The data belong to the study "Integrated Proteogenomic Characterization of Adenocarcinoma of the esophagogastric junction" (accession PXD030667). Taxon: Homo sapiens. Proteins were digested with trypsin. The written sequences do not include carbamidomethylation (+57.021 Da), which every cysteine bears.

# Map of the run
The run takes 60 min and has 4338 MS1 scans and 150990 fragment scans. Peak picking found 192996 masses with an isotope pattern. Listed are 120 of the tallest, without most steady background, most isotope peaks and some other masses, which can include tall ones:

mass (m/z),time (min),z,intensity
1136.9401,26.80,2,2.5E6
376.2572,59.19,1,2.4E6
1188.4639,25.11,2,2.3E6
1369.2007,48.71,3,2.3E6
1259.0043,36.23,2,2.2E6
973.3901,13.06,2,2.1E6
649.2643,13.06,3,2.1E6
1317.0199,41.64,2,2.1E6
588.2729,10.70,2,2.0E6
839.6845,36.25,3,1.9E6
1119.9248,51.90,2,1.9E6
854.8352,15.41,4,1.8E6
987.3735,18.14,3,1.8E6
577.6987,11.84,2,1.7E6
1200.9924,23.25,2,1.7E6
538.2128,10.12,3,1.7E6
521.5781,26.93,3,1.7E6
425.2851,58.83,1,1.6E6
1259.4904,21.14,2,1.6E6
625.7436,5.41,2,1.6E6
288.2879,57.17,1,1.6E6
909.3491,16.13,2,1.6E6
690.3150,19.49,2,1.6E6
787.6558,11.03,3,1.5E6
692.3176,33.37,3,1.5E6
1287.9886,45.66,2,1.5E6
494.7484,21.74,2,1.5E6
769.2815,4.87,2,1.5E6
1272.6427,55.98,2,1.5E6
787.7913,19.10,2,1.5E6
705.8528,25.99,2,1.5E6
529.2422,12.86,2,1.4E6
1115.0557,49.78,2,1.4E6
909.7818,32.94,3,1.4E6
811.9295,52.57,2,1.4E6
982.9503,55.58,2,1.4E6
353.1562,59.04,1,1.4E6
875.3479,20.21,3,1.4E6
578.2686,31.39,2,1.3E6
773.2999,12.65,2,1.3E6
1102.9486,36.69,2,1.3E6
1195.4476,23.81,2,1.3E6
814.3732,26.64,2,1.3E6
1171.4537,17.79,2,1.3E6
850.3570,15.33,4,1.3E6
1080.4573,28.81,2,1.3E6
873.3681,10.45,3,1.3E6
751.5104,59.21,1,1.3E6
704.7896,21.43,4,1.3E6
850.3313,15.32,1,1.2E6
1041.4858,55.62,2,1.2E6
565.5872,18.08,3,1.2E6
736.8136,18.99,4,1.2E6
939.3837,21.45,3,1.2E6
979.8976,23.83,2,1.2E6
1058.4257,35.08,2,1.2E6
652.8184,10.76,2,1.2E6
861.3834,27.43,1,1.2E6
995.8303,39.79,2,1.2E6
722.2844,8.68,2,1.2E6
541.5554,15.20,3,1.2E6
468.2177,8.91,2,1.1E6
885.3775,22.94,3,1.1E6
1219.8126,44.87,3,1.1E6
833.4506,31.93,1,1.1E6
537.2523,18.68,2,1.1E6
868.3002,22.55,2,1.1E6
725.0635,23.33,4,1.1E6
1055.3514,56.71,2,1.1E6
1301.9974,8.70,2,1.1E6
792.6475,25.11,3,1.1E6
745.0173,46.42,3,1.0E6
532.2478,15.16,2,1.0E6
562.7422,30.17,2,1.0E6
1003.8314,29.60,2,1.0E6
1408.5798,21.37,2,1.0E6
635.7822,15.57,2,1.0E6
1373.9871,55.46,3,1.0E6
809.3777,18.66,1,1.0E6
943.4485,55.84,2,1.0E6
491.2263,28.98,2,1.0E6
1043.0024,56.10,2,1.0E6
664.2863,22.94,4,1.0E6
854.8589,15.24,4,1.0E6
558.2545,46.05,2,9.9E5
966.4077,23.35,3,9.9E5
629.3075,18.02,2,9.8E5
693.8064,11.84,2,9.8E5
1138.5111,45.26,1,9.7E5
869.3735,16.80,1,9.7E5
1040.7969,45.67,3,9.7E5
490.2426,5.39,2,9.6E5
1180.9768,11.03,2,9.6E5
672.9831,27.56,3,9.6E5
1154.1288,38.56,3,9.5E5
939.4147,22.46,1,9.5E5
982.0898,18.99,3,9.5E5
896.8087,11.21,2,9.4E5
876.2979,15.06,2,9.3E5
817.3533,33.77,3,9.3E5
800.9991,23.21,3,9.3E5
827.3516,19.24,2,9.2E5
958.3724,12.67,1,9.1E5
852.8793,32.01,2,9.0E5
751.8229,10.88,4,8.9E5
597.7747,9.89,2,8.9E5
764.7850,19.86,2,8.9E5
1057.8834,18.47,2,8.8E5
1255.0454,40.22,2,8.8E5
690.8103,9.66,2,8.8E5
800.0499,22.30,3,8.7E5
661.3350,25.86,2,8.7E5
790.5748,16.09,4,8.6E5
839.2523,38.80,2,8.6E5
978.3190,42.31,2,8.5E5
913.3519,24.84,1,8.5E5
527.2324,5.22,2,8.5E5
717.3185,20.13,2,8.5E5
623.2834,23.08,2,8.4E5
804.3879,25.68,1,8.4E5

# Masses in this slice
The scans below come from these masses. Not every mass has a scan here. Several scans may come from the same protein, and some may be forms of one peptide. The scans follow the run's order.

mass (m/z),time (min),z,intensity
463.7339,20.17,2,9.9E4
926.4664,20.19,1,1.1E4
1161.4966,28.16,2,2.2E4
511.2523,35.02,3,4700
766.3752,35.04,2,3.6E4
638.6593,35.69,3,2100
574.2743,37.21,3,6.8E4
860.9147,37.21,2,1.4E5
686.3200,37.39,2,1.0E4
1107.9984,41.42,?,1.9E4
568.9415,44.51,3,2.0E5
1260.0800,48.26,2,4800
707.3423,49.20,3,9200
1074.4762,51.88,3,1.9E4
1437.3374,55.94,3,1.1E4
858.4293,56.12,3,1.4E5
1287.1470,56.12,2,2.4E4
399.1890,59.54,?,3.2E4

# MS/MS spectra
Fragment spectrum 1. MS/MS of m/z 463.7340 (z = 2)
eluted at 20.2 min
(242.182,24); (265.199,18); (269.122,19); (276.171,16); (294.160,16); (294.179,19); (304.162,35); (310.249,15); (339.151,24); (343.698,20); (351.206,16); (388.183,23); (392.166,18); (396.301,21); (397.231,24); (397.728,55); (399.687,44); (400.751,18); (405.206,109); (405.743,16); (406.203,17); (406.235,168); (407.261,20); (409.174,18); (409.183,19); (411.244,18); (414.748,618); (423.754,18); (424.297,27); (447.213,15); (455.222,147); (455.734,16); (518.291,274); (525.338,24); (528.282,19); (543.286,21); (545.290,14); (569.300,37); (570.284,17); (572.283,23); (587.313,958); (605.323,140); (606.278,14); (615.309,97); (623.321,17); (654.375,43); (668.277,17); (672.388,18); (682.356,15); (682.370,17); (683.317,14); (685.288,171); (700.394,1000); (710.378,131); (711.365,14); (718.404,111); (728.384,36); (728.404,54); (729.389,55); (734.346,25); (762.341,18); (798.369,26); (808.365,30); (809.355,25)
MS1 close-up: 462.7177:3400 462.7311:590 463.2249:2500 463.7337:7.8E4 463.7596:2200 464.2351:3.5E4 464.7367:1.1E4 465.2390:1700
Top hit: KIS[Phospho]ITER
Chance of being right: 0.90
Close rivals: n/a
Peak labels: 700.394 [y6-H3PO4] | 587.313 [y5-H3PO4] | 414.748 [precursor-H3PO4++] | 518.291 [y4] | 685.288 [y5] | 455.222 [precursor-NH3++] | 405.206 [y3] | 399.687 [y6++] | 654.375 [b6-H3PO4] | 304.162 [y2] | 424.297 [b4-H3PO4] | 798.369 [y6] | 734.346 [b6-H2O] | 525.338 [b5-H3PO4] | 242.182 [b2] | 388.183 [y3-NH3] | 409.183 [b3] | 668.277 [y5-NH3] | 623.321 [b5] | 294.160 [y5-H3PO4++] | 606.278 [b5-NH3]

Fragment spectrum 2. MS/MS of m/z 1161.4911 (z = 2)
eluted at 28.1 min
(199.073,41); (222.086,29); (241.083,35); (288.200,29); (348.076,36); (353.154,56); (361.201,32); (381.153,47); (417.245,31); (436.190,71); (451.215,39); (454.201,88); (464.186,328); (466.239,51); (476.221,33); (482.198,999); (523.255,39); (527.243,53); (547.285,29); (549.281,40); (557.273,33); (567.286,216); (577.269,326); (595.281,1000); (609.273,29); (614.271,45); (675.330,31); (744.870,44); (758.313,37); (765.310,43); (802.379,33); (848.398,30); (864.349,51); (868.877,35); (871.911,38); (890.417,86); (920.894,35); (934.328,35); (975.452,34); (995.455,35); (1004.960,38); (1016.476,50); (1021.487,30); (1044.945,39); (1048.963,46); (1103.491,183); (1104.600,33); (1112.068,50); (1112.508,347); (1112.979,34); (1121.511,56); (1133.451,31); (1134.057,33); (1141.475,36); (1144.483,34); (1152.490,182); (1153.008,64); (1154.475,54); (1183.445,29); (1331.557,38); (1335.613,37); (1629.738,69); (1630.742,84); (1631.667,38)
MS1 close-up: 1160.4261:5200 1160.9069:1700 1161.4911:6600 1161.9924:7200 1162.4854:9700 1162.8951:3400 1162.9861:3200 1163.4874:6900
Top hit: ESQHIPTAEGASGS[Phospho]NTEEEIR
Chance of being right: 0.75
Close rivals: ESQHIPTAEGAS[Phospho]GSNTEEEIR, probability 0.10
Localization is not certain.
Peak labels (best match): 595.281 [b5] | 482.198 [b4] | 1112.508 [precursor-H3PO4++] | 464.186 [b4-H2O] | 577.269 [b5-H2O] | 567.286 [a5] | 1103.491 [b11-H2O] | 1152.490 [precursor-H2O++] | 454.201 [a4] | 890.417 [y7] | 1630.742 [y16-H3PO4 13C] | 1629.738 [y16-H3PO4] | 353.154 [int(SQH)] | 1121.511 [b11] | 527.243 [int(PTAEGA)] | 466.239 [int(SQHI)] | 864.349 [y16++] | 1016.476 [y9-H3PO4] | 765.310 [y14++] | 199.073 [b2-H2O] | 1044.945 [y19-NH3++] | 871.911 [y17-H3PO4++] | 920.894 [y17++] | 975.452 [b9-H2O] | 675.330 [y5] | 417.245 [y3] | 1183.445 [y10-H2O] | 288.200 [y2]

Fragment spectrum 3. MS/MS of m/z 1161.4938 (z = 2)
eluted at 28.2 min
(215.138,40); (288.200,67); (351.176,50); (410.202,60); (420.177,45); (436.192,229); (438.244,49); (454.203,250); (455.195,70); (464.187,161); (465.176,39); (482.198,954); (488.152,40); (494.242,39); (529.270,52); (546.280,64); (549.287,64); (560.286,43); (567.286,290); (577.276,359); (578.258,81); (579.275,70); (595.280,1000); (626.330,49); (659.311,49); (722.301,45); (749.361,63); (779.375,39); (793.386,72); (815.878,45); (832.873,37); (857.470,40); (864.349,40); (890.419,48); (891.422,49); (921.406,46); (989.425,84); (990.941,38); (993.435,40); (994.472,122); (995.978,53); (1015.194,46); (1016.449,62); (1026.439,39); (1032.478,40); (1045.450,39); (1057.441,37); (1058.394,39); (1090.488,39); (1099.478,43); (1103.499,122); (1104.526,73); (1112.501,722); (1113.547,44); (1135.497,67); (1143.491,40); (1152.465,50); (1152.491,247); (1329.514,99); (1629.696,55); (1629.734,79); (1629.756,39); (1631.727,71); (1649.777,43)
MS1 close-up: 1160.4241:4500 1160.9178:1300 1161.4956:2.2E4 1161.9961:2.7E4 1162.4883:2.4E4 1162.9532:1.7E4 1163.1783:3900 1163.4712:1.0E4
Top hit: ESQHIPTAEGASGS[Phospho]NTEEEIR
Chance of being right: 0.70
Close rivals: ESQHIPTAEGAS[Phospho]GSNTEEEIR, probability 0.15
Localization is not certain.
Peak labels (best match): 595.280 [b5] | 482.198 [b4] | 1112.501 [precursor-H3PO4++] | 577.276 [b5-H2O] | 567.286 [a5] | 454.203 [a4] | 1152.491 [precursor-H2O++] | 464.187 [b4-H2O] | 1103.499 [b11-H2O] | 1329.514 [y12] | 989.425 [y18++] | 578.258 [b5-NH3] | 1629.734 [y16-H3PO4] | 793.386 [b7] | 288.200 [y2] | 546.280 [y4] | 1016.449 [y9-H3PO4] | 529.270 [y4-NH3] | 891.422 [y7 13C] | 890.419 [y7] | 864.349 [y16++] | 1032.478 [b10-H2O] | 465.176 [b4-NH3]

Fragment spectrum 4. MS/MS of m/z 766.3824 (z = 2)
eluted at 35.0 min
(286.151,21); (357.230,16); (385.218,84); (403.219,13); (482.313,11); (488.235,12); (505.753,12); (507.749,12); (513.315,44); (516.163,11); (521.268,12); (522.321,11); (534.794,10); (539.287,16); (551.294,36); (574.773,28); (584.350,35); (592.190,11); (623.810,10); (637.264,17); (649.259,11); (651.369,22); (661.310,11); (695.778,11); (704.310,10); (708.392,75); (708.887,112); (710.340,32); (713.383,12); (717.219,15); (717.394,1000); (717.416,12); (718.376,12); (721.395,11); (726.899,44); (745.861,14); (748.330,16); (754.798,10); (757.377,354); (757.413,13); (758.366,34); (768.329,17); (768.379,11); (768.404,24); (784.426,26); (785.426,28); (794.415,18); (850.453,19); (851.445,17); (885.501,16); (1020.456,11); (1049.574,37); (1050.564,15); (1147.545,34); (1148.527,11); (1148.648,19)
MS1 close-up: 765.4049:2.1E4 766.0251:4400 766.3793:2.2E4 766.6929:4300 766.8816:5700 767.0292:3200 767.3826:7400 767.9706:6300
Top hit: ERVPS[Phospho]VAEAPQLR
Chance of being right: 0.99
Close rivals: n/a
Peak labels: 717.394 [precursor-H3PO4++] | 757.377 [precursor-H2O++] | 385.218 [b3] | 513.315 [y4] | 1049.574 [y10-H3PO4] | 551.294 [b5-H3PO4] | 584.350 [y5] | 1147.545 [y10] | 784.426 [y7] | 286.151 [b2] | 1148.648 [y11-H3PO4] | 850.453 [b8-H3PO4] | 748.330 [b6] | 357.230 [a3] | 713.383 [y6] | 721.395 [b7-H3PO4] | 649.259 [b5] | 623.810 [y11++]

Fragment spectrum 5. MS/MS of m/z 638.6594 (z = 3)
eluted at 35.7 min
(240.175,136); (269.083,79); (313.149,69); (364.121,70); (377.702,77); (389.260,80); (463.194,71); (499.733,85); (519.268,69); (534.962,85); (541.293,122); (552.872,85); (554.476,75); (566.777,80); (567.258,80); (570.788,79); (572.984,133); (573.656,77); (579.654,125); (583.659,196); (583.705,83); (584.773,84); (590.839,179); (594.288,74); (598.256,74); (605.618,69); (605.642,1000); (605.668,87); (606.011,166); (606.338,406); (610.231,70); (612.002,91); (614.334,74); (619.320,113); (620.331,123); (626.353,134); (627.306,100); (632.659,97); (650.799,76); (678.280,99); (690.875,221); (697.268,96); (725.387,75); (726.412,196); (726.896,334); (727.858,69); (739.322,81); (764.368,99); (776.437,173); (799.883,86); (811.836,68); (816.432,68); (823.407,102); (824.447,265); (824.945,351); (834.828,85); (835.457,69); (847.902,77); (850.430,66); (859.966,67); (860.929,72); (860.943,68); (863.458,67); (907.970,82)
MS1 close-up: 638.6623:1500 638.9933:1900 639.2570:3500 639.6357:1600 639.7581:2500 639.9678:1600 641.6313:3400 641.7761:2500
Top hit: VPS[Phospho]VAEAPQLRPAGTAAAK
Chance of being right: 0.90
Close rivals: n/a
Peak labels: 605.642 [y18+++] | 690.875 [y14++] | 726.412 [y15++] | 590.839 [y12++] | 606.011 [precursor-H3PO4+++] | 626.353 [y13++] | 632.659 [precursor-H2O+++] | 907.970 [y18++] | 614.334 [b12-H3PO4++] | 463.194 [b4] | 364.121 [b3] | 835.457 [b18-H3PO4++] | 850.430 [y17-H2O++]

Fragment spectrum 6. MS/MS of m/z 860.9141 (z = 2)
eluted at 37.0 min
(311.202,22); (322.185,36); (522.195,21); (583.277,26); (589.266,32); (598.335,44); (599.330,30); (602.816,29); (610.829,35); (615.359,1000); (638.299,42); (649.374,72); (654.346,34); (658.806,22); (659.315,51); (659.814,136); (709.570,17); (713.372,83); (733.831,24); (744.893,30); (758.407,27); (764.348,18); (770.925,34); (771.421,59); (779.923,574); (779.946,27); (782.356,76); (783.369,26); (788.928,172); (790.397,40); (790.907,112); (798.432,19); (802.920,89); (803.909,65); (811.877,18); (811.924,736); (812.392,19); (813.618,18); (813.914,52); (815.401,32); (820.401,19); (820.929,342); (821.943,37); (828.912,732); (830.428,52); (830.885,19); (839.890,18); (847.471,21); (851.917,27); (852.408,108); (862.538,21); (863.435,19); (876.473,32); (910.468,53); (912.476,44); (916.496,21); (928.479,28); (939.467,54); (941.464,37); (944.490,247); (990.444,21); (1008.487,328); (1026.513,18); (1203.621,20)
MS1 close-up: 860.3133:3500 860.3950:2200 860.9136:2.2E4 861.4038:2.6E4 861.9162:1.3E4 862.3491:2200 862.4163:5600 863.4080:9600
Top hit: ALAM[Oxidation]PGRPES[Phospho]PPVFR
Chance of being right: 0.90
Close rivals: n/a
Peak labels: 615.359 [y5] | 811.924 [precursor-H3PO4++] | 828.912 [precursor-CH4SO++] | 1008.487 [b10-H3PO4] | 659.814 [y11++] | 713.372 [b7] | 782.356 [y6] | 649.374 [b7-CH4SO] | 939.467 [b9] | 910.468 [y8-H3PO4] | 598.335 [y5-NH3] | 322.185 [y2] | 610.829 [y11-H3PO4++] | 990.444 [y8-H2O] | 764.348 [y6-H2O]

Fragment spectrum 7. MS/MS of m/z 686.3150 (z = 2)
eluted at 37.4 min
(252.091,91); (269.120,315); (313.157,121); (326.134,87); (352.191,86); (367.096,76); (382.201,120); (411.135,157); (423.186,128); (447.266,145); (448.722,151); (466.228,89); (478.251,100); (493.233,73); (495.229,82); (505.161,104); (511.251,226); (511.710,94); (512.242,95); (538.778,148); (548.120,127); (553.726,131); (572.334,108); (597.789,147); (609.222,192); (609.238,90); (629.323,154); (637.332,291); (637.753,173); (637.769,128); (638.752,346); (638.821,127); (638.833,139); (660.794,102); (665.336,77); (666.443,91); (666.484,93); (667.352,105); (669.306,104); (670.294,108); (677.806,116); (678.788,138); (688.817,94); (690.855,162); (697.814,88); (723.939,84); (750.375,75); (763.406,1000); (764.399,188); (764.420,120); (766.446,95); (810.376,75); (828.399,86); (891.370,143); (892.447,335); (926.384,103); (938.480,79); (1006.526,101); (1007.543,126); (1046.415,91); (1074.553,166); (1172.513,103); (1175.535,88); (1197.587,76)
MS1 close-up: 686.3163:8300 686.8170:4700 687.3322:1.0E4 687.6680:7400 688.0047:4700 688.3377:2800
Top hit: AQS[Phospho]LEPYGTGLR
Chance of being right: 0.90
Close rivals: n/a
Peak labels: 763.406 [y7] | 892.447 [y8] | 269.120 [b3-H3PO4] | 637.332 [precursor-H3PO4++] | 511.251 [b5-H3PO4] | 609.222 [b5] | 1074.553 [y10-H3PO4] | 382.201 [y7++] | 677.806 [precursor-NH3++] | 926.384 [b8] | 1172.513 [y10] | 828.399 [b8-H3PO4] | 367.096 [b3]

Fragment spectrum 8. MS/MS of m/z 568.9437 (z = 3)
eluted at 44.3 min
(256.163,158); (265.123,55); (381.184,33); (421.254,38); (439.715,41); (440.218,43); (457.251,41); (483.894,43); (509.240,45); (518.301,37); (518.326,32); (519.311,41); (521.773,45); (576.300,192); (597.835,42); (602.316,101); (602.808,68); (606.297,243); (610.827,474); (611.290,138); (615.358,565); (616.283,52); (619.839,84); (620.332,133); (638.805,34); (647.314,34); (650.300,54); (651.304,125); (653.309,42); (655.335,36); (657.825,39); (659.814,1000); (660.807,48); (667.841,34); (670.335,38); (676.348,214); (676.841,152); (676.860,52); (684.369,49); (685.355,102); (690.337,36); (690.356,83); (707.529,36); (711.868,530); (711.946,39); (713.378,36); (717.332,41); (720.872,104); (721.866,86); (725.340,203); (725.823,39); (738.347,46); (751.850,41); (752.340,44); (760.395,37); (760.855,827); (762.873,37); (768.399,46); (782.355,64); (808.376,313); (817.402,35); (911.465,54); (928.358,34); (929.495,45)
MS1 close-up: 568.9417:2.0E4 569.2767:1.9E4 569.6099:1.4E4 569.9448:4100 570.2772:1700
Against scan 6, the neutral mass is about 16.00 Da lighter. Recurring here: that scan's y5, y6 and y11++.
Top hit: ALAMPGRPES[Phospho]PPVFR
Chance of being right: 0.99
Close rivals: n/a
Peak labels: 659.814 [y11++] | 760.855 [y13++] | 615.358 [y5] | 711.868 [y13-H3PO4++] | 610.827 [y11-H3PO4++] | 676.348 [y12-H3PO4++] | 725.340 [y12++] | 256.163 [b3] | 611.290 [y10++] | 651.304 [y11-NH3++] | 782.355 [y6] | 768.399 [y14-H3PO4++] | 752.340 [y13-NH3++] | 483.894 [y12+++] | 751.850 [y13-H2O++] | 421.254 [y3] | 518.301 [y4] | 817.402 [y14++]

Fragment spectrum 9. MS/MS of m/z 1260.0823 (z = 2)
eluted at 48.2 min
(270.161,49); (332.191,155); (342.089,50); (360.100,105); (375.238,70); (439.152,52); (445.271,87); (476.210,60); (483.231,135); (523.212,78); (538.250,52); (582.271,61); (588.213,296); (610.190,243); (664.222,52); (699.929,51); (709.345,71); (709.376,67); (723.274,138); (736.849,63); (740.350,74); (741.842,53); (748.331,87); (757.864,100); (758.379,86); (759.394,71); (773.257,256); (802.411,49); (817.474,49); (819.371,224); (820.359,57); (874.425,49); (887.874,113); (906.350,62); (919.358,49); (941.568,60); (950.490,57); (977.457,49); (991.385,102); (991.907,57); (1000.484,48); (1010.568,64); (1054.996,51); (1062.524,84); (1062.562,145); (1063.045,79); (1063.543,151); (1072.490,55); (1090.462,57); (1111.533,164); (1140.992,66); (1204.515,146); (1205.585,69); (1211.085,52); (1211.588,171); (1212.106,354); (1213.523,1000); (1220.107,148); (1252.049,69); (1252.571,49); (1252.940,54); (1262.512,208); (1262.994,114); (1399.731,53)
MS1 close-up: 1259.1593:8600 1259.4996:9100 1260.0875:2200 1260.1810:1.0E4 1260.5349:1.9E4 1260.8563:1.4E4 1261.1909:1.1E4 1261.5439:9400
Top hit: [Gln->pyro-Glu]-QADPQPQAWPPPDS[Phospho]PVRVDTVR
Chance of being right: 0.90
Close rivals: n/a
Peak labels: 819.371 [b8] | 1111.533 [y19++] | 1062.562 [y19-H3PO4++] | 757.864 [y13++] | 748.331 [b7] | 523.212 [b5] | 709.345 [y12++] | 375.238 [y3] | 1205.585 [y10-H2O] | 1010.568 [y9-H3PO4] | 941.568 [y8] | 1211.085 [precursor-H3PO4++]

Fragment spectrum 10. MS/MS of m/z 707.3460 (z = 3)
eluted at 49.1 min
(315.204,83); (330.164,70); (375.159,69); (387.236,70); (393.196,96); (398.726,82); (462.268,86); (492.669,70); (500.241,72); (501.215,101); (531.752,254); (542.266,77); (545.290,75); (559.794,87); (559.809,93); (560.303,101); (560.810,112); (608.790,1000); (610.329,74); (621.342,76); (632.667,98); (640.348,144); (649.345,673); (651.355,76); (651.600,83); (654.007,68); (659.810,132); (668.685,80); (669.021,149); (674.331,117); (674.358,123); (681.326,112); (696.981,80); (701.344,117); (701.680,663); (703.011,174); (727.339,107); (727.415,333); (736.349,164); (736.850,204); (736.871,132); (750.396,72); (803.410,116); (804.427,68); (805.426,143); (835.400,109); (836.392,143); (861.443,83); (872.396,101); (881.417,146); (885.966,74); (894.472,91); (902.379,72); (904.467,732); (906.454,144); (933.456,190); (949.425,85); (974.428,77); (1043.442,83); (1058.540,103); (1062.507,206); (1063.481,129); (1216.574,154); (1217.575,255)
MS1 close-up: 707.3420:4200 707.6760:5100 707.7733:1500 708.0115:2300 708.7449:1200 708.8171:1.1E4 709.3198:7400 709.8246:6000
Top hit: HVPAPFPGTPGPAS[Phospho]PPAFPAK
Chance of being right: 0.90
Close rivals: n/a
Peak labels: 608.790 [y12++] | 904.467 [b9] | 649.345 [b6] | 701.680 [precursor-NH3+++] | 727.415 [y7] | 531.752 [y10++] | 1062.507 [y10] | 736.850 [b15-H2O++] | 933.456 [y19-H2O++] | 736.349 [y15++] | 1216.574 [y12] | 701.344 [precursor-H2O+++] | 803.410 [b8] | 727.339 [y15-H2O++] | 1058.540 [b11] | 559.809 [y12-H3PO4++] | 462.268 [y4] | 315.204 [y3] | 398.726 [y8-H3PO4++] | 610.329 [y13-H3PO4++]

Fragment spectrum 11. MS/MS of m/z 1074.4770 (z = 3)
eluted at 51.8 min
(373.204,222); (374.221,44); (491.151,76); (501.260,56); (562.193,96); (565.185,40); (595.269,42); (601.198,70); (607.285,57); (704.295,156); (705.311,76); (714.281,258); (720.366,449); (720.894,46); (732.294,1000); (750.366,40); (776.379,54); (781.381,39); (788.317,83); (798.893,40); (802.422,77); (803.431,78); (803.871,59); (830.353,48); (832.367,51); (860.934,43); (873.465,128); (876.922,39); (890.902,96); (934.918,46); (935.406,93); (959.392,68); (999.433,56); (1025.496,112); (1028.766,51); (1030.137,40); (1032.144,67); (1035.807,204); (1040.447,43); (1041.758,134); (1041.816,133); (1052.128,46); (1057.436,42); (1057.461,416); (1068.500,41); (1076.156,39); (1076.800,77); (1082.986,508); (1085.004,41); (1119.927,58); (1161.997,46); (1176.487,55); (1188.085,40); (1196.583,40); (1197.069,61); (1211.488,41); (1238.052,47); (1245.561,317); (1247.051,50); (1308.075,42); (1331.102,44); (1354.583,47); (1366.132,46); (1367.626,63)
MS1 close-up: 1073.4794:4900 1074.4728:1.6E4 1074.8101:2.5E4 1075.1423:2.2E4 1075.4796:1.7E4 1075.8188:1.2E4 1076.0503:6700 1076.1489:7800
Top hit: SCDGAAGLPEVPAESSSS[Phospho]PPGSEVASLTQPEK
Chance of being right: 0.65
Close rivals: SCDGAAGLPEVPAESSS[Phospho]SPPGSEVASLTQPEK, probability 0.10; SCDGAAGLPEVPAESSSSPPGS[Phospho]EVASLTQPEK, probability 0.05; SCDGAAGLPEVPAESS[Phospho]SSPPGSEVASLTQPEK, probability 0.05
Localization is not certain.
Peak labels (best match): 732.294 [b8] | 1082.986 [y21++] | 720.366 [y14++] | 1057.461 [b11] | 1245.561 [y24++] | 714.281 [b8-H2O] | 373.204 [y3] | 704.295 [a8] | 1041.816 [precursor-H3PO4+++] | 873.465 [y8] | 890.902 [y17++] | 562.193 [b6] | 803.431 [y7 13C] | 802.422 [y7] | 491.151 [b5] | 601.198 [b7-H2O] | 803.871 [y15++] | 501.260 [y4] | 1354.583 [b14] | 1366.132 [y27++] | 1196.583 [y24-H3PO4++]

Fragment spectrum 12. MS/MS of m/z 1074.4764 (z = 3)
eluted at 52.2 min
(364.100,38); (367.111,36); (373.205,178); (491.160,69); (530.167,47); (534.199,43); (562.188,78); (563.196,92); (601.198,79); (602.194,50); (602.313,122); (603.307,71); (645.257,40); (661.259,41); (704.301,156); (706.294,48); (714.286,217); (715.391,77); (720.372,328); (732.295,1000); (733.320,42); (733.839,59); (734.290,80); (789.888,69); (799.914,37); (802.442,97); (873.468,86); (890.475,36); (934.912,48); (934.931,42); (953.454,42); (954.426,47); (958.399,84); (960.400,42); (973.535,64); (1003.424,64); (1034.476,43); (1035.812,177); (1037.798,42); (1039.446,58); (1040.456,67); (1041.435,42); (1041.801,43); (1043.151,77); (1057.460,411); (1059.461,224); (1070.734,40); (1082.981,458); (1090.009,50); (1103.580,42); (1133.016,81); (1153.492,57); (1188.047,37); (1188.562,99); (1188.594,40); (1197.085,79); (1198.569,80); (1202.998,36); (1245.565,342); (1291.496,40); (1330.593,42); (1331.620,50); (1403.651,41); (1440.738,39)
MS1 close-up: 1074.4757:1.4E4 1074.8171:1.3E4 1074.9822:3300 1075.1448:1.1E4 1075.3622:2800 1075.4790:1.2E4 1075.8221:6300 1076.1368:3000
Top hit: SCDGAAGLPEVPAESSSS[Phospho]PPGSEVASLTQPEK
Chance of being right: 0.55
Close rivals: SCDGAAGLPEVPAESSS[Phospho]SPPGSEVASLTQPEK, probability 0.15; SCDGAAGLPEVPAESS[Phospho]SSPPGSEVASLTQPEK, probability 0.10; SCDGAAGLPEVPAES[Phospho]SSSPPGSEVASLTQPEK, probability 0.10
Localization is not certain.
Peak labels (best match): 732.295 [b8] | 1082.981 [y21++] | 1057.460 [b11] | 1245.565 [y24++] | 720.372 [y14++] | 714.286 [b8-H2O] | 373.205 [y3] | 704.301 [a8] | 602.313 [y5] | 802.442 [y7] | 873.468 [y8] | 958.399 [b10] | 601.198 [b7-H2O] | 562.188 [b6] | 715.391 [y6] | 491.160 [b5] | 1040.456 [b11-H2O 13C] | 1039.446 [b11-H2O] | 534.199 [a6] | 1041.801 [precursor-H3PO4+++] | 1034.476 [y20++] | 1188.594 [y11] | 1188.047 [y23-H2O++]

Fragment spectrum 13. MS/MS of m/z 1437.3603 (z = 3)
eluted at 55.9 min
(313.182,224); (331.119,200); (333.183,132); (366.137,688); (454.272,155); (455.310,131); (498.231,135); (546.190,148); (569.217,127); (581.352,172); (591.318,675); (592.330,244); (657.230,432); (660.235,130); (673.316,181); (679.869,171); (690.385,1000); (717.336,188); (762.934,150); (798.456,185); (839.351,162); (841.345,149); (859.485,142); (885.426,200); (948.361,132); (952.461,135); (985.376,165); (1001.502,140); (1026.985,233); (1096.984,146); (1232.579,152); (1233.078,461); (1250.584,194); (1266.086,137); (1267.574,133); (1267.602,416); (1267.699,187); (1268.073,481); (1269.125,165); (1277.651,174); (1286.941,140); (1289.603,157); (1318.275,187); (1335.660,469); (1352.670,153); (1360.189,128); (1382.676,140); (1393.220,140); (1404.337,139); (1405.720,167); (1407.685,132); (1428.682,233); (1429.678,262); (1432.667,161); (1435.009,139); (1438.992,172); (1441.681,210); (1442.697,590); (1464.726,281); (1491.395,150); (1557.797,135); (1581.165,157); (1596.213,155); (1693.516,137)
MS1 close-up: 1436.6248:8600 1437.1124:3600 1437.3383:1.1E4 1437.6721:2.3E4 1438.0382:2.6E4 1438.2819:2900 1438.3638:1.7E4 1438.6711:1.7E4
Top hit: [Acetyl]-AQVLHVPAPFPGTPGPAS[Phospho]PPAFPAKDPDPPYSVETPYGYR
Chance of being right: 0.20
Close rivals: [Acetyl]-AQVLHVPAPFPGT[Phospho]PGPASPPAFPAKDPDPPYSVETPYGYR, probability 0.20
Localization is not certain.
Peak labels (best match): 690.385 [b6] | 591.318 [b5] | 1335.660 [b26++] | 1429.678 [y12 13C] | 1428.682 [y12] | 313.182 [a3] | 1441.681 [b28++] | 885.426 [y7] | 673.316 [int(PPYSVE)] | 1269.125 [b25-H2O++] | 1432.667 [b28-H2O++] | 454.272 [b4] | 1596.213 [y30-NH3++] | 1232.579 [y22++]

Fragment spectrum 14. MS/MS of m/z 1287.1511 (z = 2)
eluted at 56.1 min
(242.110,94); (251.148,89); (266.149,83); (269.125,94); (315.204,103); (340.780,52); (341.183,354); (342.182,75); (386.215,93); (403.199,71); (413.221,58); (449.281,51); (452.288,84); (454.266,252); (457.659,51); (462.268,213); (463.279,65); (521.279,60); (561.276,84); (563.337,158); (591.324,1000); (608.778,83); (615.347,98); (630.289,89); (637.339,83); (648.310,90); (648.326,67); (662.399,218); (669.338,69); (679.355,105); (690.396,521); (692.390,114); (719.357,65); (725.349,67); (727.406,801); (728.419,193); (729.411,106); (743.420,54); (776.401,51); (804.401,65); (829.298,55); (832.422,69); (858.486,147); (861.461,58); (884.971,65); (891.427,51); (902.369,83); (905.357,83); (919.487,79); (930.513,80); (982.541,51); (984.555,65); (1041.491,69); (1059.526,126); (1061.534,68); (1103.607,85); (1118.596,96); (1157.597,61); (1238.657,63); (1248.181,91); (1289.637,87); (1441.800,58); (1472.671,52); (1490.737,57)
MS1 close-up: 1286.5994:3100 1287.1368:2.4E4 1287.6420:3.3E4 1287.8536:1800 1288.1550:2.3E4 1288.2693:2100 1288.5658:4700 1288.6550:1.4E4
Relative to scan 10, the neutral mass is about 453.27 Da heavier. Shared peaks include scan 10's y3, y4 and y7.
Top hit: [Acetyl]-AQVLHVPAPFPGT[Phospho]PGPASPPAFPAK
Chance of being right: 0.55
Close rivals: [Acetyl]-AQVLHVPAPFPGTPGPAS[Phospho]PPAFPAK, probability 0.35
Localization is not certain.
Peak labels (best match): 591.324 [b5] | 727.406 [y7] | 690.396 [b6] | 341.183 [b3] | 454.266 [b4] | 662.399 [a6] | 462.268 [y4] | 858.486 [b8] | 315.204 [y3] | 1118.596 [y12-H2O] | 242.110 [b2] | 266.149 [int(PAP)] | 342.182 [int(PFP)] | 719.357 [b13++] | 1238.657 [b12-H2O] | 1157.597 [y23-H2O++] | 413.221 [int(PAPF)] | 982.541 [y10]

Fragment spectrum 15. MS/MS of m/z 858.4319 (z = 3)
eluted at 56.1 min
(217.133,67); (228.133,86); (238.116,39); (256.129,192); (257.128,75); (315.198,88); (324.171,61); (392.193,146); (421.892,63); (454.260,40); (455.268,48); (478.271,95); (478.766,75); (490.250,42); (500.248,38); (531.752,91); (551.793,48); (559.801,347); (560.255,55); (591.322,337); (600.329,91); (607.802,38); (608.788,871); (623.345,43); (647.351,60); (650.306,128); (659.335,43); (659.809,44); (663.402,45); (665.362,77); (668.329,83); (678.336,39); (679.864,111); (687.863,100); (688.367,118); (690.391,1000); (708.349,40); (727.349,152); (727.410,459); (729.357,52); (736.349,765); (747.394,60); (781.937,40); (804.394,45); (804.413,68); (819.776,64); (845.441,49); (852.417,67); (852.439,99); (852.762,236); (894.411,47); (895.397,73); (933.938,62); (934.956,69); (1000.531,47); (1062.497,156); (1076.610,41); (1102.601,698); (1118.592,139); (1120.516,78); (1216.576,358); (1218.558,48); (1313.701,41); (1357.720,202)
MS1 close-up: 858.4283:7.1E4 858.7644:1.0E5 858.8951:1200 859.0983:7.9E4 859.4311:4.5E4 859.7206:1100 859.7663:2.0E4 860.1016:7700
Against scan 10, the neutral mass is about 453.26 Da heavier. The peaks in common include scan 10's y3, y7, y10, y10++, y12, y12++ and y15++. Shifted by that mass: scan 10's b6 to 1102.601 (b10 here), b9 to 1357.720 (b13 here).
Top hit: [Acetyl]-AQVLHVPAPFPGTPGPAS[Phospho]PPAFPAK
Chance of being right: 0.99
Close rivals: n/a
Peak labels: 690.391 [b6] | 608.788 [y12++] | 736.349 [y15++] | 1102.601 [b10] | 727.410 [y7] | 1216.576 [y12] | 559.801 [y12-H3PO4++] | 591.322 [b5] | 852.762 [precursor-NH3+++] | 1357.720 [b13] | 256.129 [int(PGT)] | 1062.497 [y10] | 727.349 [y15-H2O++] | 1118.592 [y12-H3PO4] | 650.306 [y13-H2O++] | 478.271 [b9++] | 531.752 [y10++] | 600.329 [b11++] | 315.198 [y3] | 228.133 [int(QV)] | 933.938 [y19-NH3++] | 747.394 [b15-H2O++] | 894.411 [y8] | 454.260 [b4] | 238.116 [int(PGT-H2O)] | 500.248 [int(PFPGT)]

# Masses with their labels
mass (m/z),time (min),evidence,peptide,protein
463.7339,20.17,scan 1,KIS[Phospho]ITER,KANK2
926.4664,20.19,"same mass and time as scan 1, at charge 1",KIS[Phospho]ITER,KANK2
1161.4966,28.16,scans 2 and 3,ESQHIPTAEGASGS[Phospho]NTEEEIR (site uncertain),KANK2
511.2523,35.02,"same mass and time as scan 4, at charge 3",ERVPS[Phospho]VAEAPQLR,KANK2
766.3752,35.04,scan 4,ERVPS[Phospho]VAEAPQLR,KANK2
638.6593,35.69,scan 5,VPS[Phospho]VAEAPQLRPAGTAAAK,KANK2
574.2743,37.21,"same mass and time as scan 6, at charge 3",ALAM[Oxidation]PGRPES[Phospho]PPVFR,KANK2
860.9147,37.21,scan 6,ALAM[Oxidation]PGRPES[Phospho]PPVFR,KANK2
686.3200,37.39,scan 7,AQS[Phospho]LEPYGTGLR,KANK2
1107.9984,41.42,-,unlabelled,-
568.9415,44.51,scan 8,ALAMPGRPES[Phospho]PPVFR,KANK2
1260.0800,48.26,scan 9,[Gln->pyro-Glu]-QADPQPQAWPPPDS[Phospho]PVRVDTVR,KANK2
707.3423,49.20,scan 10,HVPAPFPGTPGPAS[Phospho]PPAFPAK,KANK2
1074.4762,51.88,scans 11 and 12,SCDGAAGLPEVPAESSSS[Phospho]PPGSEVASLTQPEK (site uncertain),KANK2
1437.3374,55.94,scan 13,[Acetyl]-AQVLHVPAPFPGTPGPAS[Phospho]PPAFPAKDPDPPYSVETPYGYR (only a guess),"KANK2, if the peptide is right"
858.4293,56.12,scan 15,[Acetyl]-AQVLHVPAPFPGTPGPAS[Phospho]PPAFPAK,KANK2
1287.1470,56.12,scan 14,[Acetyl]-AQVLHVPAPFPGT[Phospho]PGPASPPAFPAK (site uncertain),KANK2
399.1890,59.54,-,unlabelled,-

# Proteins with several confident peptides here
- Scans 1, 2, 3, 4, 5, 6, 7, 8, 9, 10, 11, 12, 14 and 15: 10 peptides of KN motif and ankyrin repeat domain-containing protein 2 (KANK2, Q63ZY3). These scans cover residues 2-26, 310-331, 354-380, 404-442, 536-556 and 567-587 of its 851 residues. Scan 13 may belong here too.